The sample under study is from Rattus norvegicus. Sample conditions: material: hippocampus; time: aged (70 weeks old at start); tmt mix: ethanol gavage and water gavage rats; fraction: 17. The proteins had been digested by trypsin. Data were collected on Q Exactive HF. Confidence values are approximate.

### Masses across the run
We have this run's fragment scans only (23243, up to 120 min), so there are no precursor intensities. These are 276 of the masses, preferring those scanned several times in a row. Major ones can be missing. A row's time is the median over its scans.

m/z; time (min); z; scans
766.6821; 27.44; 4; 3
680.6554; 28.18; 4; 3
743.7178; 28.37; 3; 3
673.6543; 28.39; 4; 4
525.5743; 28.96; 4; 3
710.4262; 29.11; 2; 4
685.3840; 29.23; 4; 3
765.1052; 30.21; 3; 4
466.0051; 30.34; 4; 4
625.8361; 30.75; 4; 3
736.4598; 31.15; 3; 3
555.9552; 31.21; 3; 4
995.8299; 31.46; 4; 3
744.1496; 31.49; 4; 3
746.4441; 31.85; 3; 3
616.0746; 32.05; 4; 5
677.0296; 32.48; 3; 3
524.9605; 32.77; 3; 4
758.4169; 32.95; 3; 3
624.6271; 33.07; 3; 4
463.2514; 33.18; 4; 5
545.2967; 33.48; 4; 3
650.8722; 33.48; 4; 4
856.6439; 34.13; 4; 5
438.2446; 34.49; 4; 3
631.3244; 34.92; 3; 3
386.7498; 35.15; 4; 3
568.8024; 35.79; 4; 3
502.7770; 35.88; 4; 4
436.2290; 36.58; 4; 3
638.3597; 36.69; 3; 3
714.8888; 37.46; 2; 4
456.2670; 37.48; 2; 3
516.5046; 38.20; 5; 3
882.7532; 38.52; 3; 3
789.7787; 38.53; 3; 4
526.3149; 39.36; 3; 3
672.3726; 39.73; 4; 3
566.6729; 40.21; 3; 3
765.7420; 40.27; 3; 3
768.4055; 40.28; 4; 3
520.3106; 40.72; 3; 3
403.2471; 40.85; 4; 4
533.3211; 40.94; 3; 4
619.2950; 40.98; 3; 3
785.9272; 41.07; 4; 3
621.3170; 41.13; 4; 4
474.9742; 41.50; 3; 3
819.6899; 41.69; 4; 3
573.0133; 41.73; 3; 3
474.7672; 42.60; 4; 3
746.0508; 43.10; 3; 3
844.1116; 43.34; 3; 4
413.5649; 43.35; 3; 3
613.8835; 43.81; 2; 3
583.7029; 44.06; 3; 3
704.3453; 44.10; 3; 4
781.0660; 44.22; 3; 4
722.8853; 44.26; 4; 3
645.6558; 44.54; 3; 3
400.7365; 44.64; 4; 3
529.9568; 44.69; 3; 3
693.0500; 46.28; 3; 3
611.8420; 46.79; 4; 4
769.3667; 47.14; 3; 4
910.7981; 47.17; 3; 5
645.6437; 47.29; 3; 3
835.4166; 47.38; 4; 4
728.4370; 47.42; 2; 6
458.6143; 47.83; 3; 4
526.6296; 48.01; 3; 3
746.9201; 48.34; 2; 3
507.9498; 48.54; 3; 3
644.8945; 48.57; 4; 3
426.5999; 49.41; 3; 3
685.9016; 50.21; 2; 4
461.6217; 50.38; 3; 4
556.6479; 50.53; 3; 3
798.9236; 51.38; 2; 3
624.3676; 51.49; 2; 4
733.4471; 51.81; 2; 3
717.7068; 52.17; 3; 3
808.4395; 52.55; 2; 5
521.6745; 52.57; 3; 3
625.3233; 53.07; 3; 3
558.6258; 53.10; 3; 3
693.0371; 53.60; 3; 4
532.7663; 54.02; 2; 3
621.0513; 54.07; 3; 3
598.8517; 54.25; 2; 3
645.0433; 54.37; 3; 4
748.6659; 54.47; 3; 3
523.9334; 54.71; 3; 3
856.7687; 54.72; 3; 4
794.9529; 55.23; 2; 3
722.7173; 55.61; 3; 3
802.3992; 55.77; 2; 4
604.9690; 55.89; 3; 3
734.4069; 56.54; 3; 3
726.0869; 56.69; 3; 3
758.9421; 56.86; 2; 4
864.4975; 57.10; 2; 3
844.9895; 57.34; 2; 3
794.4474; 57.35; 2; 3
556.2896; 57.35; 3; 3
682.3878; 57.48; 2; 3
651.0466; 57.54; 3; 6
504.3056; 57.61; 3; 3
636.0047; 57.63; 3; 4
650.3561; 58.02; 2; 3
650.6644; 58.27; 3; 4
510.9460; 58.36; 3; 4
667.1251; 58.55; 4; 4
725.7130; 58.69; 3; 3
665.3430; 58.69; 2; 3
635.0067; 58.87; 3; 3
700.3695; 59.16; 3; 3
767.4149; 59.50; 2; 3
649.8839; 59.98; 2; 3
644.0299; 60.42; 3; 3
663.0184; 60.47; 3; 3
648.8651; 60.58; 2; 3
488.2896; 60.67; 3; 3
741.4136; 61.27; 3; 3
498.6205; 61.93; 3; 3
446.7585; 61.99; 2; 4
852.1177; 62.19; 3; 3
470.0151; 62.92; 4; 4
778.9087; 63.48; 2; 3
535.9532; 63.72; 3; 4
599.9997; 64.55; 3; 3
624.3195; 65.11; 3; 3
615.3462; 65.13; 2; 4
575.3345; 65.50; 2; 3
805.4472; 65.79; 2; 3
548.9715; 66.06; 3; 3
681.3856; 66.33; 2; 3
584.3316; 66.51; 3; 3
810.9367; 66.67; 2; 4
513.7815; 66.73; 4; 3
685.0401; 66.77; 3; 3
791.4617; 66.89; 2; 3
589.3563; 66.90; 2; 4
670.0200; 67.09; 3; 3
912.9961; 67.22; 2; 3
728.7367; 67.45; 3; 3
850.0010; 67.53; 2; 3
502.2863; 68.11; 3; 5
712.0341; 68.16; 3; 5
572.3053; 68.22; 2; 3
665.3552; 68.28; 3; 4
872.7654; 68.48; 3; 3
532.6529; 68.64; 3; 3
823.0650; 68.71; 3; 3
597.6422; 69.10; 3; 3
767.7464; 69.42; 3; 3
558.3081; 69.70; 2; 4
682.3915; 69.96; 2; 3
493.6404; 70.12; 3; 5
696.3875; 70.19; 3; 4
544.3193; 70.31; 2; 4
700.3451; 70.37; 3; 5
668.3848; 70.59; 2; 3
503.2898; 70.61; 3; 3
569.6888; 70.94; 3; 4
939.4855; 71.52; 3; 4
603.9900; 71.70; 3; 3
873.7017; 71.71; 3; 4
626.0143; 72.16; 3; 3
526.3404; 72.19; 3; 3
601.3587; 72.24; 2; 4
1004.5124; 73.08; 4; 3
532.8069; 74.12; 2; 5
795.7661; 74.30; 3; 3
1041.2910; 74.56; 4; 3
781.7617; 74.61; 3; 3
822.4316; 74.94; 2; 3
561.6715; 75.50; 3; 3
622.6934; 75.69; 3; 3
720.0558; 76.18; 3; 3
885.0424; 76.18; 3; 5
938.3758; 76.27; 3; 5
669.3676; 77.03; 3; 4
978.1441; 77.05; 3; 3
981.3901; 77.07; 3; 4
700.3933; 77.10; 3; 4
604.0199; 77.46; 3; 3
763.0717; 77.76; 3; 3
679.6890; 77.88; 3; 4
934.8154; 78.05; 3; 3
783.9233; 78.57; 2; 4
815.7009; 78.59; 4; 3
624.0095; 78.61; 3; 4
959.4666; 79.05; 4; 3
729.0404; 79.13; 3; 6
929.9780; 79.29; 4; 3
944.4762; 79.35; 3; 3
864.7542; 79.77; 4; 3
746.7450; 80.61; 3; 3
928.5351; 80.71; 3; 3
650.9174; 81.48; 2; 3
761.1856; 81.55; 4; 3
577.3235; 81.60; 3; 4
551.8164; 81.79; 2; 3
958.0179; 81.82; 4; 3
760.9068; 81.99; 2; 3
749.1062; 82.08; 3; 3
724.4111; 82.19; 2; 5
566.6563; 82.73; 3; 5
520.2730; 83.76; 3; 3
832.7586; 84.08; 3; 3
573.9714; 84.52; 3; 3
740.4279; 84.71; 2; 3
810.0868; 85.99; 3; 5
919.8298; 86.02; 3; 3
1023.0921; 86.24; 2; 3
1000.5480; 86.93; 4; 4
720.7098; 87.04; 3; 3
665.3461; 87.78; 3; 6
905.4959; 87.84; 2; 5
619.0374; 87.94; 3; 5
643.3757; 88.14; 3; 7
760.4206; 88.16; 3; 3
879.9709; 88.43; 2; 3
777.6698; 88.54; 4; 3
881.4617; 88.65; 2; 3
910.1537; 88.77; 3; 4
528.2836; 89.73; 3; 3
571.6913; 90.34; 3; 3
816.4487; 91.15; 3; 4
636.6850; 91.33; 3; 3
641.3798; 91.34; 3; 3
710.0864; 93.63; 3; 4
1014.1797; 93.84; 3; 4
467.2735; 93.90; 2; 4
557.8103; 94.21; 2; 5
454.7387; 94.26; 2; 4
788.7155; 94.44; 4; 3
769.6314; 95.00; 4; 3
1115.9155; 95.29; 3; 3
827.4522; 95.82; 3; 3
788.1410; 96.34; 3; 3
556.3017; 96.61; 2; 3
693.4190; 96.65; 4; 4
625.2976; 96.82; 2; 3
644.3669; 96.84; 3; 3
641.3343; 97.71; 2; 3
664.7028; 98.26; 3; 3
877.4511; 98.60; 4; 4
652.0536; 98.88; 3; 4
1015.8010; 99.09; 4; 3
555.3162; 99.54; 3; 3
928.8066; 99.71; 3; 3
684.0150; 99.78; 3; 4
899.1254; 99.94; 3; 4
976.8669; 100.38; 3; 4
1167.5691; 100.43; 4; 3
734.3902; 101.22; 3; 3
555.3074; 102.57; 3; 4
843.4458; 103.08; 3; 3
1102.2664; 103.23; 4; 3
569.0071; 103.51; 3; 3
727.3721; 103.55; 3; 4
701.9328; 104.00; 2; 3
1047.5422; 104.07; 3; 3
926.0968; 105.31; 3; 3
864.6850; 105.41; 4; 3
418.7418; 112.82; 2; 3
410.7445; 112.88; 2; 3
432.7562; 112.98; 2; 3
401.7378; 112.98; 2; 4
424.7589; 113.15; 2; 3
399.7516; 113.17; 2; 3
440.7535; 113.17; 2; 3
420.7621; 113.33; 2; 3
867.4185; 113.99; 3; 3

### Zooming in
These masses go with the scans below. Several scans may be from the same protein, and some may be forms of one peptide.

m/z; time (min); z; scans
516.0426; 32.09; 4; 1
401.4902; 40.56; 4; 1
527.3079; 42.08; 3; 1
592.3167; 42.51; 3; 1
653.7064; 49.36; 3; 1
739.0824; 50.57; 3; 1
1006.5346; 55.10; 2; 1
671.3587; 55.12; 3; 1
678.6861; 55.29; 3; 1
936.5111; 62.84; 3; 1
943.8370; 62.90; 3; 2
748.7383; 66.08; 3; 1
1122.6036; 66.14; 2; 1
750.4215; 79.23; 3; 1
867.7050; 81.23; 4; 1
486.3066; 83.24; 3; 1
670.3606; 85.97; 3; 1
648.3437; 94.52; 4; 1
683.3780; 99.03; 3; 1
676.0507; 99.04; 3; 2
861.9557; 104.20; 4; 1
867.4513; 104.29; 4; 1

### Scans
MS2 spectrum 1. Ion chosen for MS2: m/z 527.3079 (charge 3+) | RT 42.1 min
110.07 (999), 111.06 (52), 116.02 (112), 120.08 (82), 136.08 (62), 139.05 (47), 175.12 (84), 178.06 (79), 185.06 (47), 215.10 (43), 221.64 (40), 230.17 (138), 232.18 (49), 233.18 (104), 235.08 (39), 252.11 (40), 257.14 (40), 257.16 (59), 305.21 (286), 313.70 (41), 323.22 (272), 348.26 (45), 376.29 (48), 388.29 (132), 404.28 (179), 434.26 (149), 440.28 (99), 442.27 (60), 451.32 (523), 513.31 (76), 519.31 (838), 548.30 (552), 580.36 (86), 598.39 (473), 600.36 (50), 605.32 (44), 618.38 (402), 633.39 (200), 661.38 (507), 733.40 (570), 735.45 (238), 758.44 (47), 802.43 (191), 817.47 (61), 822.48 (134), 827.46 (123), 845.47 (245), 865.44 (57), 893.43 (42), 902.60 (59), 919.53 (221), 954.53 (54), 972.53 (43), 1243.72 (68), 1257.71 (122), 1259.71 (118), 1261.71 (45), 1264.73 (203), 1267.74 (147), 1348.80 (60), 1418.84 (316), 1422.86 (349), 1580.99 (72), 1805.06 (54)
Peak assignments: 110.07 = imm. H; 120.08 = imm. F; 305.21 = tag ion; 434.26 = b1; 451.32 = y1; 548.30 = b2; 598.39 = y2; 633.39 = a3; 661.38 = b3; 735.45 = y3; 758.44 = b4; 817.47 = a5; 822.48 = y4; 827.46 = b5-H2O; 845.47 = b5; 919.53 = y5
Match: (tmtpro)-ENLPSHFK(tmtpro)
Chance of being right: 99%

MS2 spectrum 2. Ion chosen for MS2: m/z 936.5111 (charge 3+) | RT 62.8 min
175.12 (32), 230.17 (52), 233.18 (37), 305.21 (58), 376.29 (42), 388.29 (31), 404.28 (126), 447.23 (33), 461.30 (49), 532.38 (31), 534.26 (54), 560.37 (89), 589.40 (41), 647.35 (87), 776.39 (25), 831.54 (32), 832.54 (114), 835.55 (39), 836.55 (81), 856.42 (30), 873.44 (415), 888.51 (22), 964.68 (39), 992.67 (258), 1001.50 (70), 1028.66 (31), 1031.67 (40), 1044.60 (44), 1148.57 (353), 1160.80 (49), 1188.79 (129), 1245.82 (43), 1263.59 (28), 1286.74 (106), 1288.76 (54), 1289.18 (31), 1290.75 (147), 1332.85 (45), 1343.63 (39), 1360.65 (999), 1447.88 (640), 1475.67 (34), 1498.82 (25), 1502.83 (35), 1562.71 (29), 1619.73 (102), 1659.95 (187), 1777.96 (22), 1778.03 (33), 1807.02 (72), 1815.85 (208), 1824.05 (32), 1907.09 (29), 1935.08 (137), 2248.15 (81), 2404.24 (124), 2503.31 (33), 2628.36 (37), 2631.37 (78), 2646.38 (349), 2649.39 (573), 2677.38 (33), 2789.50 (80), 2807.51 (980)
Peak assignments: 175.12 = y1; 305.21 = tag ion; 376.29 = a1; 404.28 = b1; 447.23 = y5; 461.30 = b2; 532.38 = a3; 534.26 = y6; 560.37 = b3; 589.40 = int GVK(tmtpro); 647.35 = y7; 776.39 = y8; 856.42 = y9-NH3; 873.44 = y9; 964.68 = a4; 992.67 = b4; 1001.50 = y10; 1148.57 = y11; 1160.80 = a6; 1188.79 = b6; 1245.82 = b7; 1263.59 = y12; 1332.85 = b8; 1343.63 = y13-NH3; 1360.65 = y13; 1447.88 = b9; 1475.67 = y14; 1562.71 = y15; 1619.73 = y16; 1659.95 = b11; 1807.02 = b12; 1815.85 = y18; 1907.09 = a13; 1935.08 = b13; 2248.15 = y19; 2404.24 = y21; 2807.51 = precursor
Match: (tmtpro)-VGVK(tmtpro)PVGSDPDFQPELSGAGSR
Chance of being right: 99%

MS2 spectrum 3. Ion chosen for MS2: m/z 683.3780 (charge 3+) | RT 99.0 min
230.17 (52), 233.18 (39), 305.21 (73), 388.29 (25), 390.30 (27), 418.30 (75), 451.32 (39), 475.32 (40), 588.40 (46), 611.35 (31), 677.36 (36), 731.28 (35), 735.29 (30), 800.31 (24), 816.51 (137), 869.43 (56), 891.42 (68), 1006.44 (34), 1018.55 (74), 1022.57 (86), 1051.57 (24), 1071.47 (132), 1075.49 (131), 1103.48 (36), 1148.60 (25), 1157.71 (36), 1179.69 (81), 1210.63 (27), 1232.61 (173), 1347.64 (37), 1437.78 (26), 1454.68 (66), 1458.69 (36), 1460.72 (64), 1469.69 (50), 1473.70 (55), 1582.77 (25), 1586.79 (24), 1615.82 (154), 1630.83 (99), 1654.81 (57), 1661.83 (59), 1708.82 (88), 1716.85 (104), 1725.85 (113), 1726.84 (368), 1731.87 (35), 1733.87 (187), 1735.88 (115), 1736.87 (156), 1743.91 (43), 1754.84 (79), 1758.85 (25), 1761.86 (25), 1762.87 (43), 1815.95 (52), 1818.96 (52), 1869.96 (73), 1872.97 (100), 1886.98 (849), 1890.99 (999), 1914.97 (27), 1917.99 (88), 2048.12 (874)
Peak assignments: 305.21 = tag ion; 390.30 = a1; 418.30 = b1; 451.32 = y1; 475.32 = b2; 588.40 = b3; 611.35 = y2; 816.51 = b5; 869.43 = y4; 1006.44 = y5; 1179.69 = b8; 1232.61 = y7; 1347.64 = y8; 1437.78 = b10; 1460.72 = y9; 1630.83 = y11; 2048.12 = precursor
Match: (tmtpro)-LGILDLLDEEC(cam)K(tmtpro) + a sodium ion in place of a proton (+21.982 Da) (site open)
Chance of being right: 40%

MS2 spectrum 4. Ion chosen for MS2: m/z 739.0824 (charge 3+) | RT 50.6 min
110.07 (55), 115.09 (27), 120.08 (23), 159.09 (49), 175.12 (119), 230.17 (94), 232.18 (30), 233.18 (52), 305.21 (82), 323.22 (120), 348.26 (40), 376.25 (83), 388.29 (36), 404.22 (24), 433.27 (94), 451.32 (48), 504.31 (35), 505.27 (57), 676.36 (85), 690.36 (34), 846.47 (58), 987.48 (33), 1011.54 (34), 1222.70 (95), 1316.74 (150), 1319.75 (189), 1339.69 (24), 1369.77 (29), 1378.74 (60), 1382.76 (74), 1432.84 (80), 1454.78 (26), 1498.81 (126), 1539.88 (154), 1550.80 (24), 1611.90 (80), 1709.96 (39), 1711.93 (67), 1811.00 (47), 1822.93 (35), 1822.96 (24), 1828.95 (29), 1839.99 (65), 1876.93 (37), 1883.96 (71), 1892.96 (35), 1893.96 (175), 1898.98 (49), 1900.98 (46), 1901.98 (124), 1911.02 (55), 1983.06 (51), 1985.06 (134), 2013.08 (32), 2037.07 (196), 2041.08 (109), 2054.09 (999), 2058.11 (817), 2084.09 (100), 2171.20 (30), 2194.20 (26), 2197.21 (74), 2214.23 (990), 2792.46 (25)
Peak assignments: 120.08 = imm. F; 175.12 = y1; 305.21 = tag ion; 348.26 = a1; 376.25 = b1; 404.22 = y3; 504.31 = b2; 505.27 = y4; 676.36 = b4; 846.47 = y7; 1222.70 = b6; 1369.77 = b7; 1498.81 = b8; 1539.88 = y10; 1611.90 = b9; 1711.93 = y12; 1822.96 = y13-NH3; 1839.99 = y13
Match: (tmtpro)-AQGDNK(tmtpro)FEIVTTQR
Chance of being right: 99%

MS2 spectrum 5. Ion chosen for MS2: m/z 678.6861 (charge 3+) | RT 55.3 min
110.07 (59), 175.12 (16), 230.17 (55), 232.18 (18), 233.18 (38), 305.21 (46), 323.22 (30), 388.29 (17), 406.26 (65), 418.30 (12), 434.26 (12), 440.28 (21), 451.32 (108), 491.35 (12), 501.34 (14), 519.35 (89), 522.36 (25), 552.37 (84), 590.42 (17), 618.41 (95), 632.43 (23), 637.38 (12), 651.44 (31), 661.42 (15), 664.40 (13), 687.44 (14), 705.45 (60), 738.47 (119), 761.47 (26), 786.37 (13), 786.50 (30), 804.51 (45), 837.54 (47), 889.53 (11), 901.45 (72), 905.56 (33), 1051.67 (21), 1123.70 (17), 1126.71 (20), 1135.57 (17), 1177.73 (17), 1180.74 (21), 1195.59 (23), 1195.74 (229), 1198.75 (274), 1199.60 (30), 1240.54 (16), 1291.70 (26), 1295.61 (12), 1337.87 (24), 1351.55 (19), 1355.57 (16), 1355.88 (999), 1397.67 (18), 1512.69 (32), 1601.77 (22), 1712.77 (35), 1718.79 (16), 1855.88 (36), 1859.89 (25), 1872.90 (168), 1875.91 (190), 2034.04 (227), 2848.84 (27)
Peak assignments: 305.21 = tag ion; 451.32 = y1; 522.36 = y2; 637.38 = y3; 1397.67 = b11; 1512.69 = b12; 1601.77 = y13; 2034.04 = precursor
Match: (tmtpro)-QGGSPMIEGVDDAK(tmtpro) + a sodium ion in place of a proton (+21.982 Da) (site open)
Chance of being right: 30%

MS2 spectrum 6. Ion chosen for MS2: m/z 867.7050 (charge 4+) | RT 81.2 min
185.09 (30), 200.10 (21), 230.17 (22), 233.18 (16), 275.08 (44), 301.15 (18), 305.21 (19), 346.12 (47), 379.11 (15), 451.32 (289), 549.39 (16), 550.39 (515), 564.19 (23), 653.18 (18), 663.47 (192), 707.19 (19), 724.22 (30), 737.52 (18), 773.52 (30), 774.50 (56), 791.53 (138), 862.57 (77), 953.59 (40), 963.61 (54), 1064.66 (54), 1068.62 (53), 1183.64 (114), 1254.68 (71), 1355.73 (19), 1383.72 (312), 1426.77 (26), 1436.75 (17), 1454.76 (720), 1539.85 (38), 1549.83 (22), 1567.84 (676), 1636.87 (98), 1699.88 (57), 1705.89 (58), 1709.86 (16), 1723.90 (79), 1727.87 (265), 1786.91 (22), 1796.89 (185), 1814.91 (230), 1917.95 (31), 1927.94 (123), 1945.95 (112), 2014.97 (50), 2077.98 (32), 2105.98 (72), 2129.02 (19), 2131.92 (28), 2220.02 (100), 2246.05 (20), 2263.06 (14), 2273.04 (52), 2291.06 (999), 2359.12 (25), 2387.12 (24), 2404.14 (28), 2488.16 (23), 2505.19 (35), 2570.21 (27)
Peak assignments: 200.10 = int AQ; 275.08 = int C(cam)N; 301.15 = int TAQ; 305.21 = tag ion; 346.12 = int C(cam)NA; 379.11 = int C(cam)SM; 451.32 = y1; 550.39 = y2; 663.47 = y3; 737.52 = b1; 773.52 = y4-H2O; 774.50 = y4-NH3; 791.53 = y4; 862.57 = y5; 953.59 = b3; 963.61 = y6; 1064.66 = y7; 1068.62 = b4; 1183.64 = b5; 1254.68 = b6; 1355.73 = a7; 1383.72 = b7; 1426.77 = a8; 1436.75 = b8-H2O; 1454.76 = b8; 1539.85 = a9; 1549.83 = b9-H2O; 1567.84 = b9; 1636.87 = y12-NH3; 1699.88 = a10; 1709.86 = b10-H2O; 1723.90 = y13-NH3; 1727.87 = b10; 1786.91 = a11; 1796.89 = b11-H2O; 1814.91 = b11; 1917.95 = a12; 1927.94 = b12-H2O; 1945.95 = b12; 2077.98 = a13; 2105.98 = b13; 2220.02 = b14; 2263.06 = a15; 2273.04 = b15-H2O; 2291.06 = b15; 2387.12 = b16-NH3; 2404.14 = b16; 2488.16 = b17-NH3; 2505.19 = b17
Match: (tmtpro)-K(tmtpro)TDDDAEAIC(cam)SMC(cam)NALTTAQIVK(tmtpro)
Chance of being right: 99%

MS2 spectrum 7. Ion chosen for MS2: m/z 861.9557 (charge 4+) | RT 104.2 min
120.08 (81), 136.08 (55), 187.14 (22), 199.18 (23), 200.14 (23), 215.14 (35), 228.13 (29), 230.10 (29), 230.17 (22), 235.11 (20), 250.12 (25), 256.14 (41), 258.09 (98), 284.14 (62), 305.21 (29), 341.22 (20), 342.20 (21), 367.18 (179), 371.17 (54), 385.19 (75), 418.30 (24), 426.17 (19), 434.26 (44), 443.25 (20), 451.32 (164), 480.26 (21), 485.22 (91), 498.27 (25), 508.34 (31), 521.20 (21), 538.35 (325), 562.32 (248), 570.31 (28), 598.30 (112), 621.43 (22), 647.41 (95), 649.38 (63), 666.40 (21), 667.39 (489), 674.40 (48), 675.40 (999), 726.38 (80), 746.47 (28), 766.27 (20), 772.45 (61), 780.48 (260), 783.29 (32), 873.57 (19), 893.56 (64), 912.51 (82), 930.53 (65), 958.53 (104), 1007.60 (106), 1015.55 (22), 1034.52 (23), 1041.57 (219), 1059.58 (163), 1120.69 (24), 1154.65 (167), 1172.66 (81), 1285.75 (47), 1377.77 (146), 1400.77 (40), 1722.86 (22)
Peak assignments: 120.08 = imm. F; 136.08 = imm. Y; 187.14 = int TL-CO; 200.14 = int IN-CO; 215.14 = int TL; 228.13 = int IN; 230.10 = int PC(cam)-CO; 256.14 = int PW-CO; 258.09 = int PC(cam); 284.14 = int PW; 305.21 = tag ion; 341.22 = int INL; 342.20 = int LID; 367.18 = int PWT-H2O; 371.17 = int PC(cam)I; 385.19 = int PWT; 426.17 = int DFY; 434.26 = b1; 443.25 = int TLID; 451.32 = y1; 485.22 = int PC(cam)IN; 498.27 = int IPWT; 521.20 = int YDNQ; 538.35 = y2; 562.32 = b2; 598.30 = int PC(cam)INL; 647.41 = a3; 649.38 = y3-H2O; 667.39 = y3; 675.40 = b3; 726.38 = int PWTLID; 772.45 = b4; 780.48 = y4; 893.56 = y5; 930.53 = a5; 958.53 = b5; 1007.60 = y6; 1041.57 = b6-H2O; 1059.58 = b6; 1120.69 = y7; 1154.65 = b7-H2O; 1172.66 = b7; 1285.75 = b8; 1377.77 = y9; 1400.77 = b9
Match: (tmtpro)-EQIPWTLIDFYDNQPC(cam)INLIESK(tmtpro)
Chance of being right: 99%

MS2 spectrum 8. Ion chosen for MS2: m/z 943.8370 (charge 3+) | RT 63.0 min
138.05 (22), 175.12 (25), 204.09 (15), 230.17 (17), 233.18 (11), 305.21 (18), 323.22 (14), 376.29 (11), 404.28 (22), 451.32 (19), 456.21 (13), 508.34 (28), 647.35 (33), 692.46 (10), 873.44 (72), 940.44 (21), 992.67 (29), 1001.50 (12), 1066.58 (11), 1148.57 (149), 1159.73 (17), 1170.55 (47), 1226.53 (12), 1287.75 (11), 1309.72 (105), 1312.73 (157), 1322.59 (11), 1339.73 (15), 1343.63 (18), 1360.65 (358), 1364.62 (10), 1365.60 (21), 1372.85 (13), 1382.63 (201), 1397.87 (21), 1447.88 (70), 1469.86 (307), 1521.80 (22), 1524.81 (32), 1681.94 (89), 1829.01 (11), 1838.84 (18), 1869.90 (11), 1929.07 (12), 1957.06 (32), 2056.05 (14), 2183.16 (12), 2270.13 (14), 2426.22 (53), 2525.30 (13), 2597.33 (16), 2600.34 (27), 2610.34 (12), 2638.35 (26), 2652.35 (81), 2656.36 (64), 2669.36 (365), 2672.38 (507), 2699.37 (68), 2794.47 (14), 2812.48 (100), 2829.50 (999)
Peak assignments: 175.12 = y1; 305.21 = tag ion; 376.29 = a1; 404.28 = b1; 647.35 = y7; 873.44 = y9; 992.67 = b4; 1001.50 = y10; 1148.57 = y11; 1343.63 = y13-NH3; 1360.65 = y13; 1469.86 = b9; 1681.94 = b11; 1829.01 = b12; 1929.07 = a13; 1957.06 = b13; 2183.16 = b15; 2270.13 = y19; 2426.22 = y21; 2638.35 = b21-NH3; 2829.50 = precursor
Match: (tmtpro)-VGVK(tmtpro)PVGSDPDFQPELSGAGSR with a sodium ion in place of a proton (+21.982 Da) (unlocalised)
Chance of being right: 40%

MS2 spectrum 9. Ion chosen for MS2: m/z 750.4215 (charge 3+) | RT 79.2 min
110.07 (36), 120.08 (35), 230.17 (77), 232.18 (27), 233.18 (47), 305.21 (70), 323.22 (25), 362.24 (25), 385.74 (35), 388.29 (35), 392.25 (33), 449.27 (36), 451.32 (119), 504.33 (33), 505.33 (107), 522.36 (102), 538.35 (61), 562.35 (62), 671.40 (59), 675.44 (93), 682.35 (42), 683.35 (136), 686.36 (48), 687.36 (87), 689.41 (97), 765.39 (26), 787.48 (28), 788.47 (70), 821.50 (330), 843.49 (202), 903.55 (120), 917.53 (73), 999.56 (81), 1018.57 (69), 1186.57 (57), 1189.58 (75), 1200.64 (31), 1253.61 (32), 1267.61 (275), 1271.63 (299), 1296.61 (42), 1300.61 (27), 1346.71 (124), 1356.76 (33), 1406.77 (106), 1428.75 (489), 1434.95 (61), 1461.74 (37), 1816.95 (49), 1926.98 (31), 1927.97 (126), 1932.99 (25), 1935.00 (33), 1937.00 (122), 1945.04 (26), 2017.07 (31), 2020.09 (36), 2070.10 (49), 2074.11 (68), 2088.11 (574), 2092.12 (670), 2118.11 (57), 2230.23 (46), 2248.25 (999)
Peak assignments: 305.21 = tag ion; 362.24 = b1; 449.27 = b2; 451.32 = y1; 538.35 = y2; 562.35 = b3; 675.44 = b4; 821.50 = y5; 903.55 = b6; 1346.71 = y10; 1428.75 = b11; 1461.74 = y11
Match: (tmtpro)-GSLLIDSSTIDPSVSK(tmtpro) with a sodium ion in place of a proton (+21.982 Da); the site is not settled
Chance of being right: 90%

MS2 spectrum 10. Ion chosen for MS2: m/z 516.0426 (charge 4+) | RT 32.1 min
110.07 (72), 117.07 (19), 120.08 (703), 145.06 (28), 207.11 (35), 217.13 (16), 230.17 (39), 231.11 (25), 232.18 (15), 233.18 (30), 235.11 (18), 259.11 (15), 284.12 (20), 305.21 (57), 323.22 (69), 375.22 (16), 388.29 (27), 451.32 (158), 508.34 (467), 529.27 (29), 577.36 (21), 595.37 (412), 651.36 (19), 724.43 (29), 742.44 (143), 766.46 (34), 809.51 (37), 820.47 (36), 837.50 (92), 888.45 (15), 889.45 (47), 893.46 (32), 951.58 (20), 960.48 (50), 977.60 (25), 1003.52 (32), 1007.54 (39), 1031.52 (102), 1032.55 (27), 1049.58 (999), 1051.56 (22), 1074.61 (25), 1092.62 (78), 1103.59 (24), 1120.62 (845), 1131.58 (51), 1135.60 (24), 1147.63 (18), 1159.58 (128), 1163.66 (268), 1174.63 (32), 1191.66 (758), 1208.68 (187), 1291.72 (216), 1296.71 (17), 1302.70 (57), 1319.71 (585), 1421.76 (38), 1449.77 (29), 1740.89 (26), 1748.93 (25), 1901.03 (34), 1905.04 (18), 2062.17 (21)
Peak assignments: 110.07 = imm. H; 117.07 = int SG-CO; 120.08 = imm. F; 145.06 = int SG; 207.11 = int FS-CO; 235.11 = int FS; 284.12 = int APD; 305.21 = tag ion; 375.22 = b4-NH3^2; 451.32 = y1; 508.34 = y2; 577.36 = y3-H2O; 595.37 = y3; 651.36 = b10-H2O^2; 724.43 = y4-H2O; 742.44 = y4; 766.46 = b4; 809.51 = a5; 820.47 = b5-NH3; 837.50 = b5; 1032.55 = b7-NH3; 1049.58 = b7; 1092.62 = a8; 1103.59 = b8-NH3; 1120.62 = b8; 1163.66 = a9; 1174.63 = b9-NH3; 1191.66 = b9; 1291.72 = a10; 1319.71 = b10
Match: (tmtpro)-ARPHAPDAAQFSGK(tmtpro)
Chance of being right: 99%

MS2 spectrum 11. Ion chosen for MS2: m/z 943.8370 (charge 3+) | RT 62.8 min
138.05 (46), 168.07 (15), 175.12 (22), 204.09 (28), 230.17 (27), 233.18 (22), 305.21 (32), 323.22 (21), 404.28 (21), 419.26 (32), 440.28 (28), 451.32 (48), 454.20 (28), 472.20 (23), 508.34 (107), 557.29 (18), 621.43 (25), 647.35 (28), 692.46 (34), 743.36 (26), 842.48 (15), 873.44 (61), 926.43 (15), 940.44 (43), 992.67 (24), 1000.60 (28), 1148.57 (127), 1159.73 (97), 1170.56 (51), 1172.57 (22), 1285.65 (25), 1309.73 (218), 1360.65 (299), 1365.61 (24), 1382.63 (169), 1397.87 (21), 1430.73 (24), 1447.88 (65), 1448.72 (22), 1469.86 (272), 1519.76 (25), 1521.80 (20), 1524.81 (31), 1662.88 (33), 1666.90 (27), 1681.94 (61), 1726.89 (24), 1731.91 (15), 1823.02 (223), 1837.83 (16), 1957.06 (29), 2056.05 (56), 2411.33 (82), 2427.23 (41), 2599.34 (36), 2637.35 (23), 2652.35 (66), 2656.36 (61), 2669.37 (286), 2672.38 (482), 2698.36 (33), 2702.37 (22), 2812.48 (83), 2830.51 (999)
Peak assignments: 175.12 = y1; 305.21 = tag ion; 404.28 = b1; 647.35 = y7; 873.44 = y9; 992.67 = b4; 1148.57 = y11; 1360.65 = y13; 1469.86 = b9; 1681.94 = b11; 1837.83 = y18; 1957.06 = b13
Match: (tmtpro)-VGVK(tmtpro)PVGSDPDFQPELSGAGSR with a sodium ion in place of a proton (+21.982 Da); the site is not settled
Chance of being right: 40%

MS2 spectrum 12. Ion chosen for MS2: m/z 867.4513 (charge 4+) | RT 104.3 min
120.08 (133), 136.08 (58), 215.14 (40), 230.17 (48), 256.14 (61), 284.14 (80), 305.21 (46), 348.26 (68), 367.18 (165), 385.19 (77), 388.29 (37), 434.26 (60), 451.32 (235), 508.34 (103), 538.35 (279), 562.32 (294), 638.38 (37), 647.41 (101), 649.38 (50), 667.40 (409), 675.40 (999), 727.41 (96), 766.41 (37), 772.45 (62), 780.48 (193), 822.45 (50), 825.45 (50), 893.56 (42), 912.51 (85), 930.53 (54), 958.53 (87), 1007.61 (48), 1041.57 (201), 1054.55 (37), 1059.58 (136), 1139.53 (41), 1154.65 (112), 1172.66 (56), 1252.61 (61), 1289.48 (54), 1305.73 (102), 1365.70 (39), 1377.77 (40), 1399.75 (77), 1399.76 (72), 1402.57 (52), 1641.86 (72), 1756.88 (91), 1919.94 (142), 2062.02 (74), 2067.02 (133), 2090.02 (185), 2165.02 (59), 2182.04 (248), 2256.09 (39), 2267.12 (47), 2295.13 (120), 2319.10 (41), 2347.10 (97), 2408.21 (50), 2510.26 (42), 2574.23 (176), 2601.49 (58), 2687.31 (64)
Compared with scan 7, the neutral mass is about 21.98 Da heavier. Recurring here: scan 7's b7, y1, y2, y3, y4, y5, y6 and y9.
Peak assignments: 120.08 = imm. F; 136.08 = imm. Y; 215.14 = int TL; 256.14 = int PW-CO; 284.14 = int PW; 305.21 = tag ion; 367.18 = int PWT-H2O; 385.19 = int PWT; 434.26 = b1; 451.32 = y1; 538.35 = y2; 562.32 = b2; 647.41 = a3; 649.38 = y3-H2O; 667.40 = y3; 675.40 = b3; 772.45 = b4; 780.48 = y4; 893.56 = y5; 958.53 = b5; 1007.61 = y6; 1041.57 = b6-H2O; 1059.58 = b6; 1154.65 = b7-H2O; 1172.66 = b7; 1377.77 = y9; 1756.88 = y12; 1919.94 = y13; 2062.02 = a14; 2067.02 = y14; 2090.02 = b14; 2165.02 = y15-NH3; 2182.04 = y15; 2295.13 = y16; 2319.10 = a16; 2347.10 = b16; 2408.21 = y17; 2574.23 = b18; 2687.31 = b19
Match: (tmtpro)-EQIPWTLIDFYDNQPC(cam)INLIESK(tmtpro) plus a sodium ion in place of a proton (+21.982 Da), site not determined
Chance of being right: 90%

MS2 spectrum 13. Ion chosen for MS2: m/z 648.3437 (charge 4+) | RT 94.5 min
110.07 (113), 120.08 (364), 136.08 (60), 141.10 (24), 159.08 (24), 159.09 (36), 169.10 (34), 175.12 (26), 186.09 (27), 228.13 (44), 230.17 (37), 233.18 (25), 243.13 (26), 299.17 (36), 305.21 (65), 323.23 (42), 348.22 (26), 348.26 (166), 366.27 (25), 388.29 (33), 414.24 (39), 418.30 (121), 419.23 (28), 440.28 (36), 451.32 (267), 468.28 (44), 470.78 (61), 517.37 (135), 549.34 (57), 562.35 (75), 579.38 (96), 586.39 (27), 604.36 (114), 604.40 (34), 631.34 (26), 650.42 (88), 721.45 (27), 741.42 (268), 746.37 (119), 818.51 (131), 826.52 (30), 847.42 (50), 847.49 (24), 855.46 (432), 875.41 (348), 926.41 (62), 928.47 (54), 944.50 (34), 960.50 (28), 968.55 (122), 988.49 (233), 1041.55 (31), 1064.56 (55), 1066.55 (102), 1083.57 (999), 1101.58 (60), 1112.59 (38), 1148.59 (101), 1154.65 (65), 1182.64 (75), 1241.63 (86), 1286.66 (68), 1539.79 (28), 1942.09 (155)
Peak assignments: 136.08 = imm. Y; 141.10 = int PA-CO; 169.10 = int PA; 186.09 = int NA; 228.13 = int IN; 243.13 = int EI; 299.17 = int INA; 305.21 = tag ion; 440.28 = a1; 451.32 = y1; 468.28 = b1; 562.35 = y2-NH3; 579.38 = y2; 631.34 = b2; 650.42 = y3; 721.45 = y4; 746.37 = b3; 818.51 = y5; 875.41 = b4; 960.50 = a5; 988.49 = b5; 1083.57 = b6-H2O; 1101.58 = b6; 1286.66 = b8
Match: (tmtpro)-YYDEIINALEEDPAAQK(tmtpro)
Chance of being right: 99%

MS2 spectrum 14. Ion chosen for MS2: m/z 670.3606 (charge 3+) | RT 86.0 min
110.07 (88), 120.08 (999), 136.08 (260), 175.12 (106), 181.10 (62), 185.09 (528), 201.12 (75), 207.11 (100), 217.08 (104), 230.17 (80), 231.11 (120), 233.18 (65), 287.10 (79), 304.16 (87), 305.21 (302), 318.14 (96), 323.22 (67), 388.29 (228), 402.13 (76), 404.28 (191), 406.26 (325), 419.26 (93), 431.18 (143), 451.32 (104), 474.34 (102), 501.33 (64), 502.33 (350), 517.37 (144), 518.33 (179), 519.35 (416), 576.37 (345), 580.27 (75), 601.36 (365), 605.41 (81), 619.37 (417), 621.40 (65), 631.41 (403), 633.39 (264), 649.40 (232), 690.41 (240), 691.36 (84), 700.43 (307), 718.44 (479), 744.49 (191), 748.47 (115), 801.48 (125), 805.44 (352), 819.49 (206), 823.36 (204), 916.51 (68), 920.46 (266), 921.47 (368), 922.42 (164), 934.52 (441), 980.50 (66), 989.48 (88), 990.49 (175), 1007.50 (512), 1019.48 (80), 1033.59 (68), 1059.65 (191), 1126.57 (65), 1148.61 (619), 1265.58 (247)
Peak assignments: 120.08 = imm. F; 136.08 = imm. Y; 175.12 = y1; 304.16 = y2; 305.21 = tag ion; 404.28 = b1; 517.37 = b2; 580.27 = y4; 631.41 = b3; 744.49 = b4; 823.36 = y6; 922.42 = y7; 1019.48 = y8; 1265.58 = y10
Match: (tmtpro)-VLNLYT(-h2o)PVNEFEER
Chance of being right: 90%

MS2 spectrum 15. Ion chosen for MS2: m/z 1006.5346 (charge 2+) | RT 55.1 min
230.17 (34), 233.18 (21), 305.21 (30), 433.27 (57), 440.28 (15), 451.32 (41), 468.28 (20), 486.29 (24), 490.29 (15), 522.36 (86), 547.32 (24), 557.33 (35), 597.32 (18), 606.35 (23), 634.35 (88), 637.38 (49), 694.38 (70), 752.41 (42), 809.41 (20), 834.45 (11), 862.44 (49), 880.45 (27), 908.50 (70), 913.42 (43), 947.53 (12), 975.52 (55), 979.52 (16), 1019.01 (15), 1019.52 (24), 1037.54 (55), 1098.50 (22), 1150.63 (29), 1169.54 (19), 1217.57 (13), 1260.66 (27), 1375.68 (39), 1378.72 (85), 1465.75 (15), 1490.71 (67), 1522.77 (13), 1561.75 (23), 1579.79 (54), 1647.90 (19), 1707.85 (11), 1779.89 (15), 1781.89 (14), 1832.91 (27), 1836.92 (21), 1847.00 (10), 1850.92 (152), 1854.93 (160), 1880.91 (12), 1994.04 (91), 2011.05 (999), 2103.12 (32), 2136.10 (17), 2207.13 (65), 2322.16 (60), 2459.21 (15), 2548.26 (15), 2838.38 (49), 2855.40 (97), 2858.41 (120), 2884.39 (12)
Peak assignments: 305.21 = tag ion; 433.27 = b1; 451.32 = y1; 490.29 = b2; 522.36 = y2; 547.32 = b3; 606.35 = a4; 634.35 = b4; 637.38 = y3; 752.41 = y4; 834.45 = y5-NH3; 862.44 = b6; 908.50 = y6; 947.53 = a7; 975.52 = b7; 1019.52 = y7-H2O; 1037.54 = y7; 1150.63 = y8; 1260.66 = b10; 1375.68 = b11; 1378.72 = y10; 1465.75 = y11; 1490.71 = b12; 1522.77 = y12; 1561.75 = b13; 1579.79 = y13
Match: (tmtpro)-QGGSPMIEGVDDAK(tmtpro)
Chance of being right: 99%

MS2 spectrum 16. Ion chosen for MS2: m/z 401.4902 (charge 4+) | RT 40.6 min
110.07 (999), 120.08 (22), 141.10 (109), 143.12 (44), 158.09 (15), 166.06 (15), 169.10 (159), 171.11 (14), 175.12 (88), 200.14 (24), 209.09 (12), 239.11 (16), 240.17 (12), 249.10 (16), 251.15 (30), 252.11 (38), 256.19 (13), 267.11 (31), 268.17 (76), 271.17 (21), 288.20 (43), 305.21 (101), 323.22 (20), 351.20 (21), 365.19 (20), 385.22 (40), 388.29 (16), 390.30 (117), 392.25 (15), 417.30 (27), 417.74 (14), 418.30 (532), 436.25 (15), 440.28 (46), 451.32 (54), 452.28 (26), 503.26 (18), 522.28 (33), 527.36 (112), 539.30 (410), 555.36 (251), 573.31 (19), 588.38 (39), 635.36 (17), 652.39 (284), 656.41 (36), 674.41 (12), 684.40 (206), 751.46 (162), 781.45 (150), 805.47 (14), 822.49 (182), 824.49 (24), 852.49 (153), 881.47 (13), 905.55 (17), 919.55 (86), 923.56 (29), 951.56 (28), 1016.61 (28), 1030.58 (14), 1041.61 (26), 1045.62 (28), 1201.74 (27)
Peak assignments: 110.07 = imm. H; 141.10 = int PA-CO; 143.12 = int AV-CO; 158.09 = y1-NH3; 169.10 = int PA; 171.11 = int AV; 175.12 = y1; 239.11 = int HE-CO; 249.10 = int HE-H2O; 251.15 = int LH; 252.11 = int HN; 267.11 = int HE; 268.17 = int PAV; 271.17 = y2-NH3; 288.20 = y2; 305.21 = tag ion; 365.19 = int LHN; 385.22 = y3-NH3; 390.30 = a1; 417.74 = b5-H2O^2; 418.30 = b1; 522.28 = y4-NH3; 527.36 = a2; 539.30 = y4; 555.36 = b2; 635.36 = y5-NH3; 652.39 = y5; 656.41 = a3; 684.40 = b3; 751.46 = y6; 781.45 = b4; 805.47 = y7-NH3; 822.49 = y7; 824.49 = a5; 852.49 = b5; 919.55 = y8; 923.56 = a6; 951.56 = b6; 1030.58 = y9-H2O
Match: (tmtpro)-LHEPAVLHNLR
Chance of being right: 99%

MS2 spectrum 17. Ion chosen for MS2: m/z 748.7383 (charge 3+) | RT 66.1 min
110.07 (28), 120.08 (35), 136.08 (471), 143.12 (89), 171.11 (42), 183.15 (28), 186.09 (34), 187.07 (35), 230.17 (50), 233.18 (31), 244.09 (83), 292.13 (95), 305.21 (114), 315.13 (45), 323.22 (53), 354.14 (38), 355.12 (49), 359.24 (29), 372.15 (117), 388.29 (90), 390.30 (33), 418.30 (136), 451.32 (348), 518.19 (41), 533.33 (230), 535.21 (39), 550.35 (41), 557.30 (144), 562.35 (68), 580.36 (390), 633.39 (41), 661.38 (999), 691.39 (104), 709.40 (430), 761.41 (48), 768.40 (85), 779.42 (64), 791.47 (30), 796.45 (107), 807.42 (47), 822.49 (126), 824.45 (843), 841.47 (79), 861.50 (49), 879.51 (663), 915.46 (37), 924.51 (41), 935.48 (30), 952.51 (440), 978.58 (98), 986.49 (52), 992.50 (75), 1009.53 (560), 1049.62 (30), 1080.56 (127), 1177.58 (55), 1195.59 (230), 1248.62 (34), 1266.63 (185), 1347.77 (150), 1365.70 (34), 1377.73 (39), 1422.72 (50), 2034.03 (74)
Peak assignments: 136.08 = imm. Y; 143.12 = int AV-CO; 171.11 = int AV; 186.09 = int QG; 187.07 = int AD; 244.09 = int DQ; 292.13 = int QY; 305.21 = tag ion; 315.13 = int GADA; 372.15 = int QGAD; 390.30 = a1; 418.30 = b1; 451.32 = y1; 533.33 = b2; 535.21 = int DQYQ; 562.35 = y2-H2O; 580.36 = y2; 633.39 = a3; 661.38 = b3; 691.39 = y3-H2O; 709.40 = y3; 796.45 = a4; 807.42 = b4-NH3; 822.49 = y4; 824.45 = b4; 861.50 = y5-H2O; 879.51 = y5; 924.51 = a5; 935.48 = b5-NH3; 952.51 = b5; 978.58 = y6; 992.50 = b6-NH3; 1009.53 = b6; 1049.62 = y7; 1080.56 = b7; 1177.58 = b8-H2O; 1195.59 = b8; 1248.62 = b9-H2O; 1266.63 = b9; 1365.70 = b10; 1422.72 = b11
Match: (tmtpro)-IDQYQGADAVGLEEK(tmtpro)
Chance of being right: 99%

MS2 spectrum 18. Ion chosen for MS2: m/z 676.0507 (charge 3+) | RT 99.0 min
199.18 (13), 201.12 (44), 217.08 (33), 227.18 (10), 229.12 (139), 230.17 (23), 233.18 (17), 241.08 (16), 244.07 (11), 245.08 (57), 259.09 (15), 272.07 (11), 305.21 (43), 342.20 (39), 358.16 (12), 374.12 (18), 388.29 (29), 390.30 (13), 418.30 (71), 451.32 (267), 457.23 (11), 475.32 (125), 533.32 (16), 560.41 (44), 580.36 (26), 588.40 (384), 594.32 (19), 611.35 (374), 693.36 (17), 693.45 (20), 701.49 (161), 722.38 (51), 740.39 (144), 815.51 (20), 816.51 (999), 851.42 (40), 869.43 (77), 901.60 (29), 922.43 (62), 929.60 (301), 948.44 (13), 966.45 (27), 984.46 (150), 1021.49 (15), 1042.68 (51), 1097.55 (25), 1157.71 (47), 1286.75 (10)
Peak assignments: 199.18 = int IL-CO; 201.12 = int LD-CO; 217.08 = int DE-CO; 227.18 = int IL; 229.12 = int LD; 241.08 = int EE-H2O; 245.08 = int DE; 259.09 = int EE; 305.21 = tag ion; 342.20 = int ILD; 358.16 = int LDE; 374.12 = int DEE; 390.30 = a1; 418.30 = b1; 451.32 = y1; 457.23 = int DLLD; 475.32 = b2; 560.41 = a3; 588.40 = b3; 594.32 = y2-NH3; 611.35 = y2; 701.49 = b4; 722.38 = y3-H2O; 740.39 = y3; 816.51 = b5; 851.42 = y4-H2O; 869.43 = y4; 901.60 = a6; 929.60 = b6; 966.45 = y5-H2O; 984.46 = y5; 1042.68 = b7; 1097.55 = y6; 1157.71 = b8; 1286.75 = b9
Match: (tmtpro)-LGILDLLDEEC(cam)K(tmtpro)
Chance of being right: 99%

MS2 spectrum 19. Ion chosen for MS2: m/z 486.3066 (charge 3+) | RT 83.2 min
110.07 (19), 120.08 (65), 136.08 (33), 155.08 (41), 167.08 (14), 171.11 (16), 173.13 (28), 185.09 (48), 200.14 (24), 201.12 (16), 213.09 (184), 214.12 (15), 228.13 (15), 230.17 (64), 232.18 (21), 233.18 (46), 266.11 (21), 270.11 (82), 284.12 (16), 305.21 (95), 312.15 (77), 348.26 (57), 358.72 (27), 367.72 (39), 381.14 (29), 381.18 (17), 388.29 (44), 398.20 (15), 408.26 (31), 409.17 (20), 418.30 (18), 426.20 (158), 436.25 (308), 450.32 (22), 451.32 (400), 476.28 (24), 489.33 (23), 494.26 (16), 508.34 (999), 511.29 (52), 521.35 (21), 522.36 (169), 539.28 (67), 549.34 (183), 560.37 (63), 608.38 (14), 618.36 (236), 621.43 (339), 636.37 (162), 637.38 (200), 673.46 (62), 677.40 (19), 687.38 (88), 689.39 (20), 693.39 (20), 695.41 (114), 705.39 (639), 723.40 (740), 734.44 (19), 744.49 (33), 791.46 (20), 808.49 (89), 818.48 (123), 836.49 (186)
Peak assignments: 171.11 = int LG; 173.13 = int LS-CO; 201.12 = int LS; 305.21 = tag ion; 408.26 = a1; 436.25 = b1; 451.32 = y1; 508.34 = y2; 521.35 = a2; 549.34 = b2; 608.38 = a3; 618.36 = b3-H2O; 621.43 = y3; 636.37 = b3; 695.41 = a4; 705.39 = b4-H2O; 723.40 = b4; 808.49 = a5; 818.48 = b5-H2O; 836.49 = b5
Match: (tmtpro)-MLSSILGK(tmtpro)
Chance of being right: 99%

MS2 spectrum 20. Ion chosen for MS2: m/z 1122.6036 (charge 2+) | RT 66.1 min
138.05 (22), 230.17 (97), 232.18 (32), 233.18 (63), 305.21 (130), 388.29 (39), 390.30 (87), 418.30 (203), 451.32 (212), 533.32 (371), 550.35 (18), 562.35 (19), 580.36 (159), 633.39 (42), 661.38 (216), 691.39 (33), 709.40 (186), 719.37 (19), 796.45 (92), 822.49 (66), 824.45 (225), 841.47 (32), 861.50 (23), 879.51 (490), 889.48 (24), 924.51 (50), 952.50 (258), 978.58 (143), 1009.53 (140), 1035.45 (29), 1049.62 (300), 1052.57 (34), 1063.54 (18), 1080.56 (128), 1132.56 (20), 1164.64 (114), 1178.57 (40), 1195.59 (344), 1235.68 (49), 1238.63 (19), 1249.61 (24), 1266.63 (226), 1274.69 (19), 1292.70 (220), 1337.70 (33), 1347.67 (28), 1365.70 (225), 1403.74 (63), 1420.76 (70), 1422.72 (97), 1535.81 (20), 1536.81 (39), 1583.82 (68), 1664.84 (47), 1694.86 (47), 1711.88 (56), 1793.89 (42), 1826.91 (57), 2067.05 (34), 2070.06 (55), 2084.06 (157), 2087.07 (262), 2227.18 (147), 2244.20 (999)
The same neutral mass as scan 17, in a different charge state and at about the same time. Shared peaks include that scan's b11, y1, y2, y3, y4, y5, y6 and y7.
Peak assignments: 305.21 = tag ion; 390.30 = a1; 418.30 = b1; 451.32 = y1; 533.32 = b2; 562.35 = y2-H2O; 580.36 = y2; 633.39 = a3; 661.38 = b3; 691.39 = y3-H2O; 709.40 = y3; 796.45 = a4; 822.49 = y4; 824.45 = b4; 861.50 = y5-H2O; 879.51 = y5; 924.51 = a5; 952.50 = b5; 978.58 = y6; 1009.53 = b6; 1049.62 = y7; 1052.57 = a7; 1063.54 = b7-NH3; 1080.56 = b7; 1164.64 = y8; 1178.57 = b8-NH3; 1195.59 = b8; 1235.68 = y9; 1238.63 = a9; 1249.61 = b9-NH3; 1266.63 = b9; 1274.69 = y10-H2O; 1292.70 = y10; 1337.70 = a10; 1347.67 = b10-H2O; 1365.70 = b10; 1403.74 = y11-NH3; 1420.76 = y11; 1422.72 = b11; 1535.81 = b12; 1583.82 = y12; 1664.84 = b13; 1694.86 = y13-NH3; 1711.88 = y13; 1793.89 = b14; 1826.91 = y14; 2244.20 = precursor
Match: (tmtpro)-IDQYQGADAVGLEEK(tmtpro)
Chance of being right: 99%

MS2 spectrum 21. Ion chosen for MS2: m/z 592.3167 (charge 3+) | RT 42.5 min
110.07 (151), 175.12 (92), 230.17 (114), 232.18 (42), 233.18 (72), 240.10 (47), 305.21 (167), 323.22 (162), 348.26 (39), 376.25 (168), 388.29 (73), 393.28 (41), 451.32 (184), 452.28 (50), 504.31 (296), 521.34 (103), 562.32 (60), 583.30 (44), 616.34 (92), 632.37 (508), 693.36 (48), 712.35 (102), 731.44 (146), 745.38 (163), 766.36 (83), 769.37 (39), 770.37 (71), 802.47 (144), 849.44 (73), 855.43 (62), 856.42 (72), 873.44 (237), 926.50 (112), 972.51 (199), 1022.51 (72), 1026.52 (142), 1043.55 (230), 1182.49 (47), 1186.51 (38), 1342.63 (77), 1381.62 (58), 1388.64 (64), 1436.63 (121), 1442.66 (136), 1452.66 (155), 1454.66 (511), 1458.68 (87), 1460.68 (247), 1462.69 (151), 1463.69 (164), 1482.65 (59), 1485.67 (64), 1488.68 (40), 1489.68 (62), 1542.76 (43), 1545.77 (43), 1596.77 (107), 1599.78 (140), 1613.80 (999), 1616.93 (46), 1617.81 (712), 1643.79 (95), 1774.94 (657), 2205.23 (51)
Peak assignments: -
Match: no confident match

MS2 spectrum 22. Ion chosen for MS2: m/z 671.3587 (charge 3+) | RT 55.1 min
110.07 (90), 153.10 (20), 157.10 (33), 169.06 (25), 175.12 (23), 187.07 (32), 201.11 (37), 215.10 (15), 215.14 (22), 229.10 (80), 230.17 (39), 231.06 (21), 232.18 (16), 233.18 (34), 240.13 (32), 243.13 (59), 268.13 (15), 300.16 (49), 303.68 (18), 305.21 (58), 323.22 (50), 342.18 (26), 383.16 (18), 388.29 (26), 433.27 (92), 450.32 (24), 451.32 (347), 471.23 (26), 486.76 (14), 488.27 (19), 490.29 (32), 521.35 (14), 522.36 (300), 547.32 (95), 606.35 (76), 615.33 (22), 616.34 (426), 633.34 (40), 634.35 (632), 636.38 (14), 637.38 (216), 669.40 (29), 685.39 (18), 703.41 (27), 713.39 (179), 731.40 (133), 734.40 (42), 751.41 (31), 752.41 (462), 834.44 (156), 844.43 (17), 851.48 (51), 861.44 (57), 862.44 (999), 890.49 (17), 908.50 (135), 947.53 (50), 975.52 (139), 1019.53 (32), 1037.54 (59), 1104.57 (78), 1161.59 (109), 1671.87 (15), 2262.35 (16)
Same neutral mass as scan 15, at another charge and at about the same time. Shared peaks include that scan's b6, b7, y1, y2, y3, y4, y6 and y7.
Peak assignments: 157.10 = int GV; 169.06 = int EG-H2O; 187.07 = int EG; 201.11 = int PM-CO; 215.10 = int VD; 215.14 = int IE-CO; 229.10 = int PM; 231.06 = int DD; 243.13 = int IE; 300.16 = int IEG; 305.21 = tag ion; 342.18 = int PMI; 433.27 = b1; 451.32 = y1; 471.23 = int PMIE; 490.29 = b2; 522.36 = y2; 547.32 = b3; 606.35 = a4; 616.34 = b4-H2O; 634.35 = b4; 637.38 = y3; 703.41 = a5; 713.39 = b5-H2O; 731.40 = b5; 734.40 = y4-H2O; 752.41 = y4; 834.44 = y5-NH3; 844.43 = b6-H2O; 851.48 = y5; 862.44 = b6; 890.49 = y6-H2O; 908.50 = y6; 947.53 = a7; 975.52 = b7; 1019.53 = y7-H2O; 1037.54 = y7; 1104.57 = b8; 1161.59 = b9
Match: (tmtpro)-QGGSPMIEGVDDAK(tmtpro)
Chance of being right: 99%

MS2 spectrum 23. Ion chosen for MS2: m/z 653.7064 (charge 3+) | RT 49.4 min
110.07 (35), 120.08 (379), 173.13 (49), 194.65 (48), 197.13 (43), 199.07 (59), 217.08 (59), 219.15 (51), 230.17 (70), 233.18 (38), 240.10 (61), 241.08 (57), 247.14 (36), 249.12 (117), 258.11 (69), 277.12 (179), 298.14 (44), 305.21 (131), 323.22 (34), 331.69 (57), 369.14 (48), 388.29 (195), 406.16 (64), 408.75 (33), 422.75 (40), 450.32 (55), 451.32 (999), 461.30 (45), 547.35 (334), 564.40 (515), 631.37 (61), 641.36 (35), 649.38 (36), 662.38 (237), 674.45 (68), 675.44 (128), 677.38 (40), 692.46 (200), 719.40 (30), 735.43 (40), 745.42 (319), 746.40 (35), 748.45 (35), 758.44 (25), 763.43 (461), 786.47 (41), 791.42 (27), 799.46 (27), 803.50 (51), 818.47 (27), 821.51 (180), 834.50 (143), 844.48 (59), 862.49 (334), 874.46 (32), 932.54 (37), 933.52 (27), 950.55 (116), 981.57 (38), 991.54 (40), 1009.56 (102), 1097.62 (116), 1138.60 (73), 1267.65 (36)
Peak assignments: 120.08 = imm. F; 199.07 = int DT-H2O; 217.08 = int DT; 219.15 = int VF-CO; 240.10 = int EQ-H2O; 247.14 = int VF; 249.12 = int FE-CO; 258.11 = int EQ; 277.12 = int FE; 305.21 = tag ion; 331.69 = b3^2; 406.16 = int FEE; 422.75 = b5-H2O^2; 451.32 = y1; 547.35 = b2; 564.40 = y2; 631.37 = int K(tmtpro)DT-H2O; 649.38 = int K(tmtpro)DT; 662.38 = b3; 674.45 = y3-H2O; 675.44 = y3-NH3; 692.46 = y3; 735.43 = a4; 745.42 = b4-H2O; 746.40 = b4-NH3; 748.45 = int K(tmtpro)DTV; 763.43 = b4; 803.50 = y4-H2O; 821.51 = y4; 834.50 = a5; 844.48 = b5-H2O; 862.49 = b5; 932.54 = y5-H2O; 933.52 = y5-NH3; 950.55 = y5; 981.57 = a6; 991.54 = b6-H2O; 1009.56 = b6; 1097.62 = y6; 1138.60 = b7; 1267.65 = b8
Match: NK(tmtpro)DTVFEEQIK(tmtpro)
Chance of being right: 99%

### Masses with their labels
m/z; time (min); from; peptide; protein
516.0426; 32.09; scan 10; (tmtpro)-ARPHAPDAAQFSGK(tmtpro); Shc3
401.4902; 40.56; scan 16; (tmtpro)-LHEPAVLHNLR; Myo5a
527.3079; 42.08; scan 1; (tmtpro)-ENLPSHFK(tmtpro); Pip4k2c
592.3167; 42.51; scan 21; unknown; -
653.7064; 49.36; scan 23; NK(tmtpro)DTVFEEQIK(tmtpro); Myo5a
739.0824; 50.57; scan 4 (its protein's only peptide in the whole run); (tmtpro)-AQGDNK(tmtpro)FEIVTTQR; Arap2 (rests on one peptide)
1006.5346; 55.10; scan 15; (tmtpro)-QGGSPMIEGVDDAK(tmtpro); Myo5a
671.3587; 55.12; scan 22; (tmtpro)-QGGSPMIEGVDDAK(tmtpro); Myo5a
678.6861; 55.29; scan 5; (tmtpro)-QGGSPMIEGVDDAK(tmtpro) with a sodium ion in place of a proton (+21.982 Da) (unlocalised) (only a guess); Myo5a, if the peptide is right
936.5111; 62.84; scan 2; (tmtpro)-VGVK(tmtpro)PVGSDPDFQPELSGAGSR; Txnl1
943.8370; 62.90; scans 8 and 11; (tmtpro)-VGVK(tmtpro)PVGSDPDFQPELSGAGSR plus a sodium ion in place of a proton (+21.982 Da), site not determined (only a guess); Txnl1, if the peptide is right
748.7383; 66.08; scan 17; (tmtpro)-IDQYQGADAVGLEEK(tmtpro); Txnl1
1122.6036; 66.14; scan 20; (tmtpro)-IDQYQGADAVGLEEK(tmtpro); Txnl1
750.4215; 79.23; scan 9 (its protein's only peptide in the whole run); (tmtpro)-GSLLIDSSTIDPSVSK(tmtpro) plus a sodium ion in place of a proton (+21.982 Da), site not determined; Hibadh (rests on one peptide)
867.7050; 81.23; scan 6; (tmtpro)-K(tmtpro)TDDDAEAIC(cam)SMC(cam)NALTTAQIVK(tmtpro); Myo5a
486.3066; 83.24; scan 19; (tmtpro)-MLSSILGK(tmtpro); Shc3
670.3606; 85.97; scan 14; (tmtpro)-VLNLYT(-h2o)PVNEFEER; Myo5a
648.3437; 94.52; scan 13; (tmtpro)-YYDEIINALEEDPAAQK(tmtpro); Plxnb2
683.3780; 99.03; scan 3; (tmtpro)-LGILDLLDEEC(cam)K(tmtpro) with a sodium ion in place of a proton (+21.982 Da); the site is not settled (only a guess); Myo5a (or a close relative), if the peptide is right
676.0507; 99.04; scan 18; (tmtpro)-LGILDLLDEEC(cam)K(tmtpro); Myo5a (or a close relative)
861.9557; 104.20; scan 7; (tmtpro)-EQIPWTLIDFYDNQPC(cam)INLIESK(tmtpro); Myo5a
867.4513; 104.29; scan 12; (tmtpro)-EQIPWTLIDFYDNQPC(cam)INLIESK(tmtpro) plus a sodium ion in place of a proton (+21.982 Da), site not determined; Myo5a

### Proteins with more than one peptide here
- Scans 2, 17 and 20: 2 peptides of Thioredoxin-like protein 1 (Txnl1, Q920J4). These scans cover residues 2-23 and 88-102 of its 289 residues. Scans 8 and 11 may belong here too.
- Scans 6, 7, 12, 14, 15, 16, 18, 22 and 23: 7 peptides of Unconventional myosin-Va (Myo5a, Q9QYF3). These scans cover residues 80-90, 290-303, 480-514, 568-578 and 1732-1768 of its 1828 residues. 1 of the peptides could also come from a close relative. Scans 3 and 5 may belong here too.
- Scans 10 and 19: 2 peptides of SHC-transforming protein 3 (Shc3, O70143). These scans cover residues 208-215 and 362-375 of its 594 residues.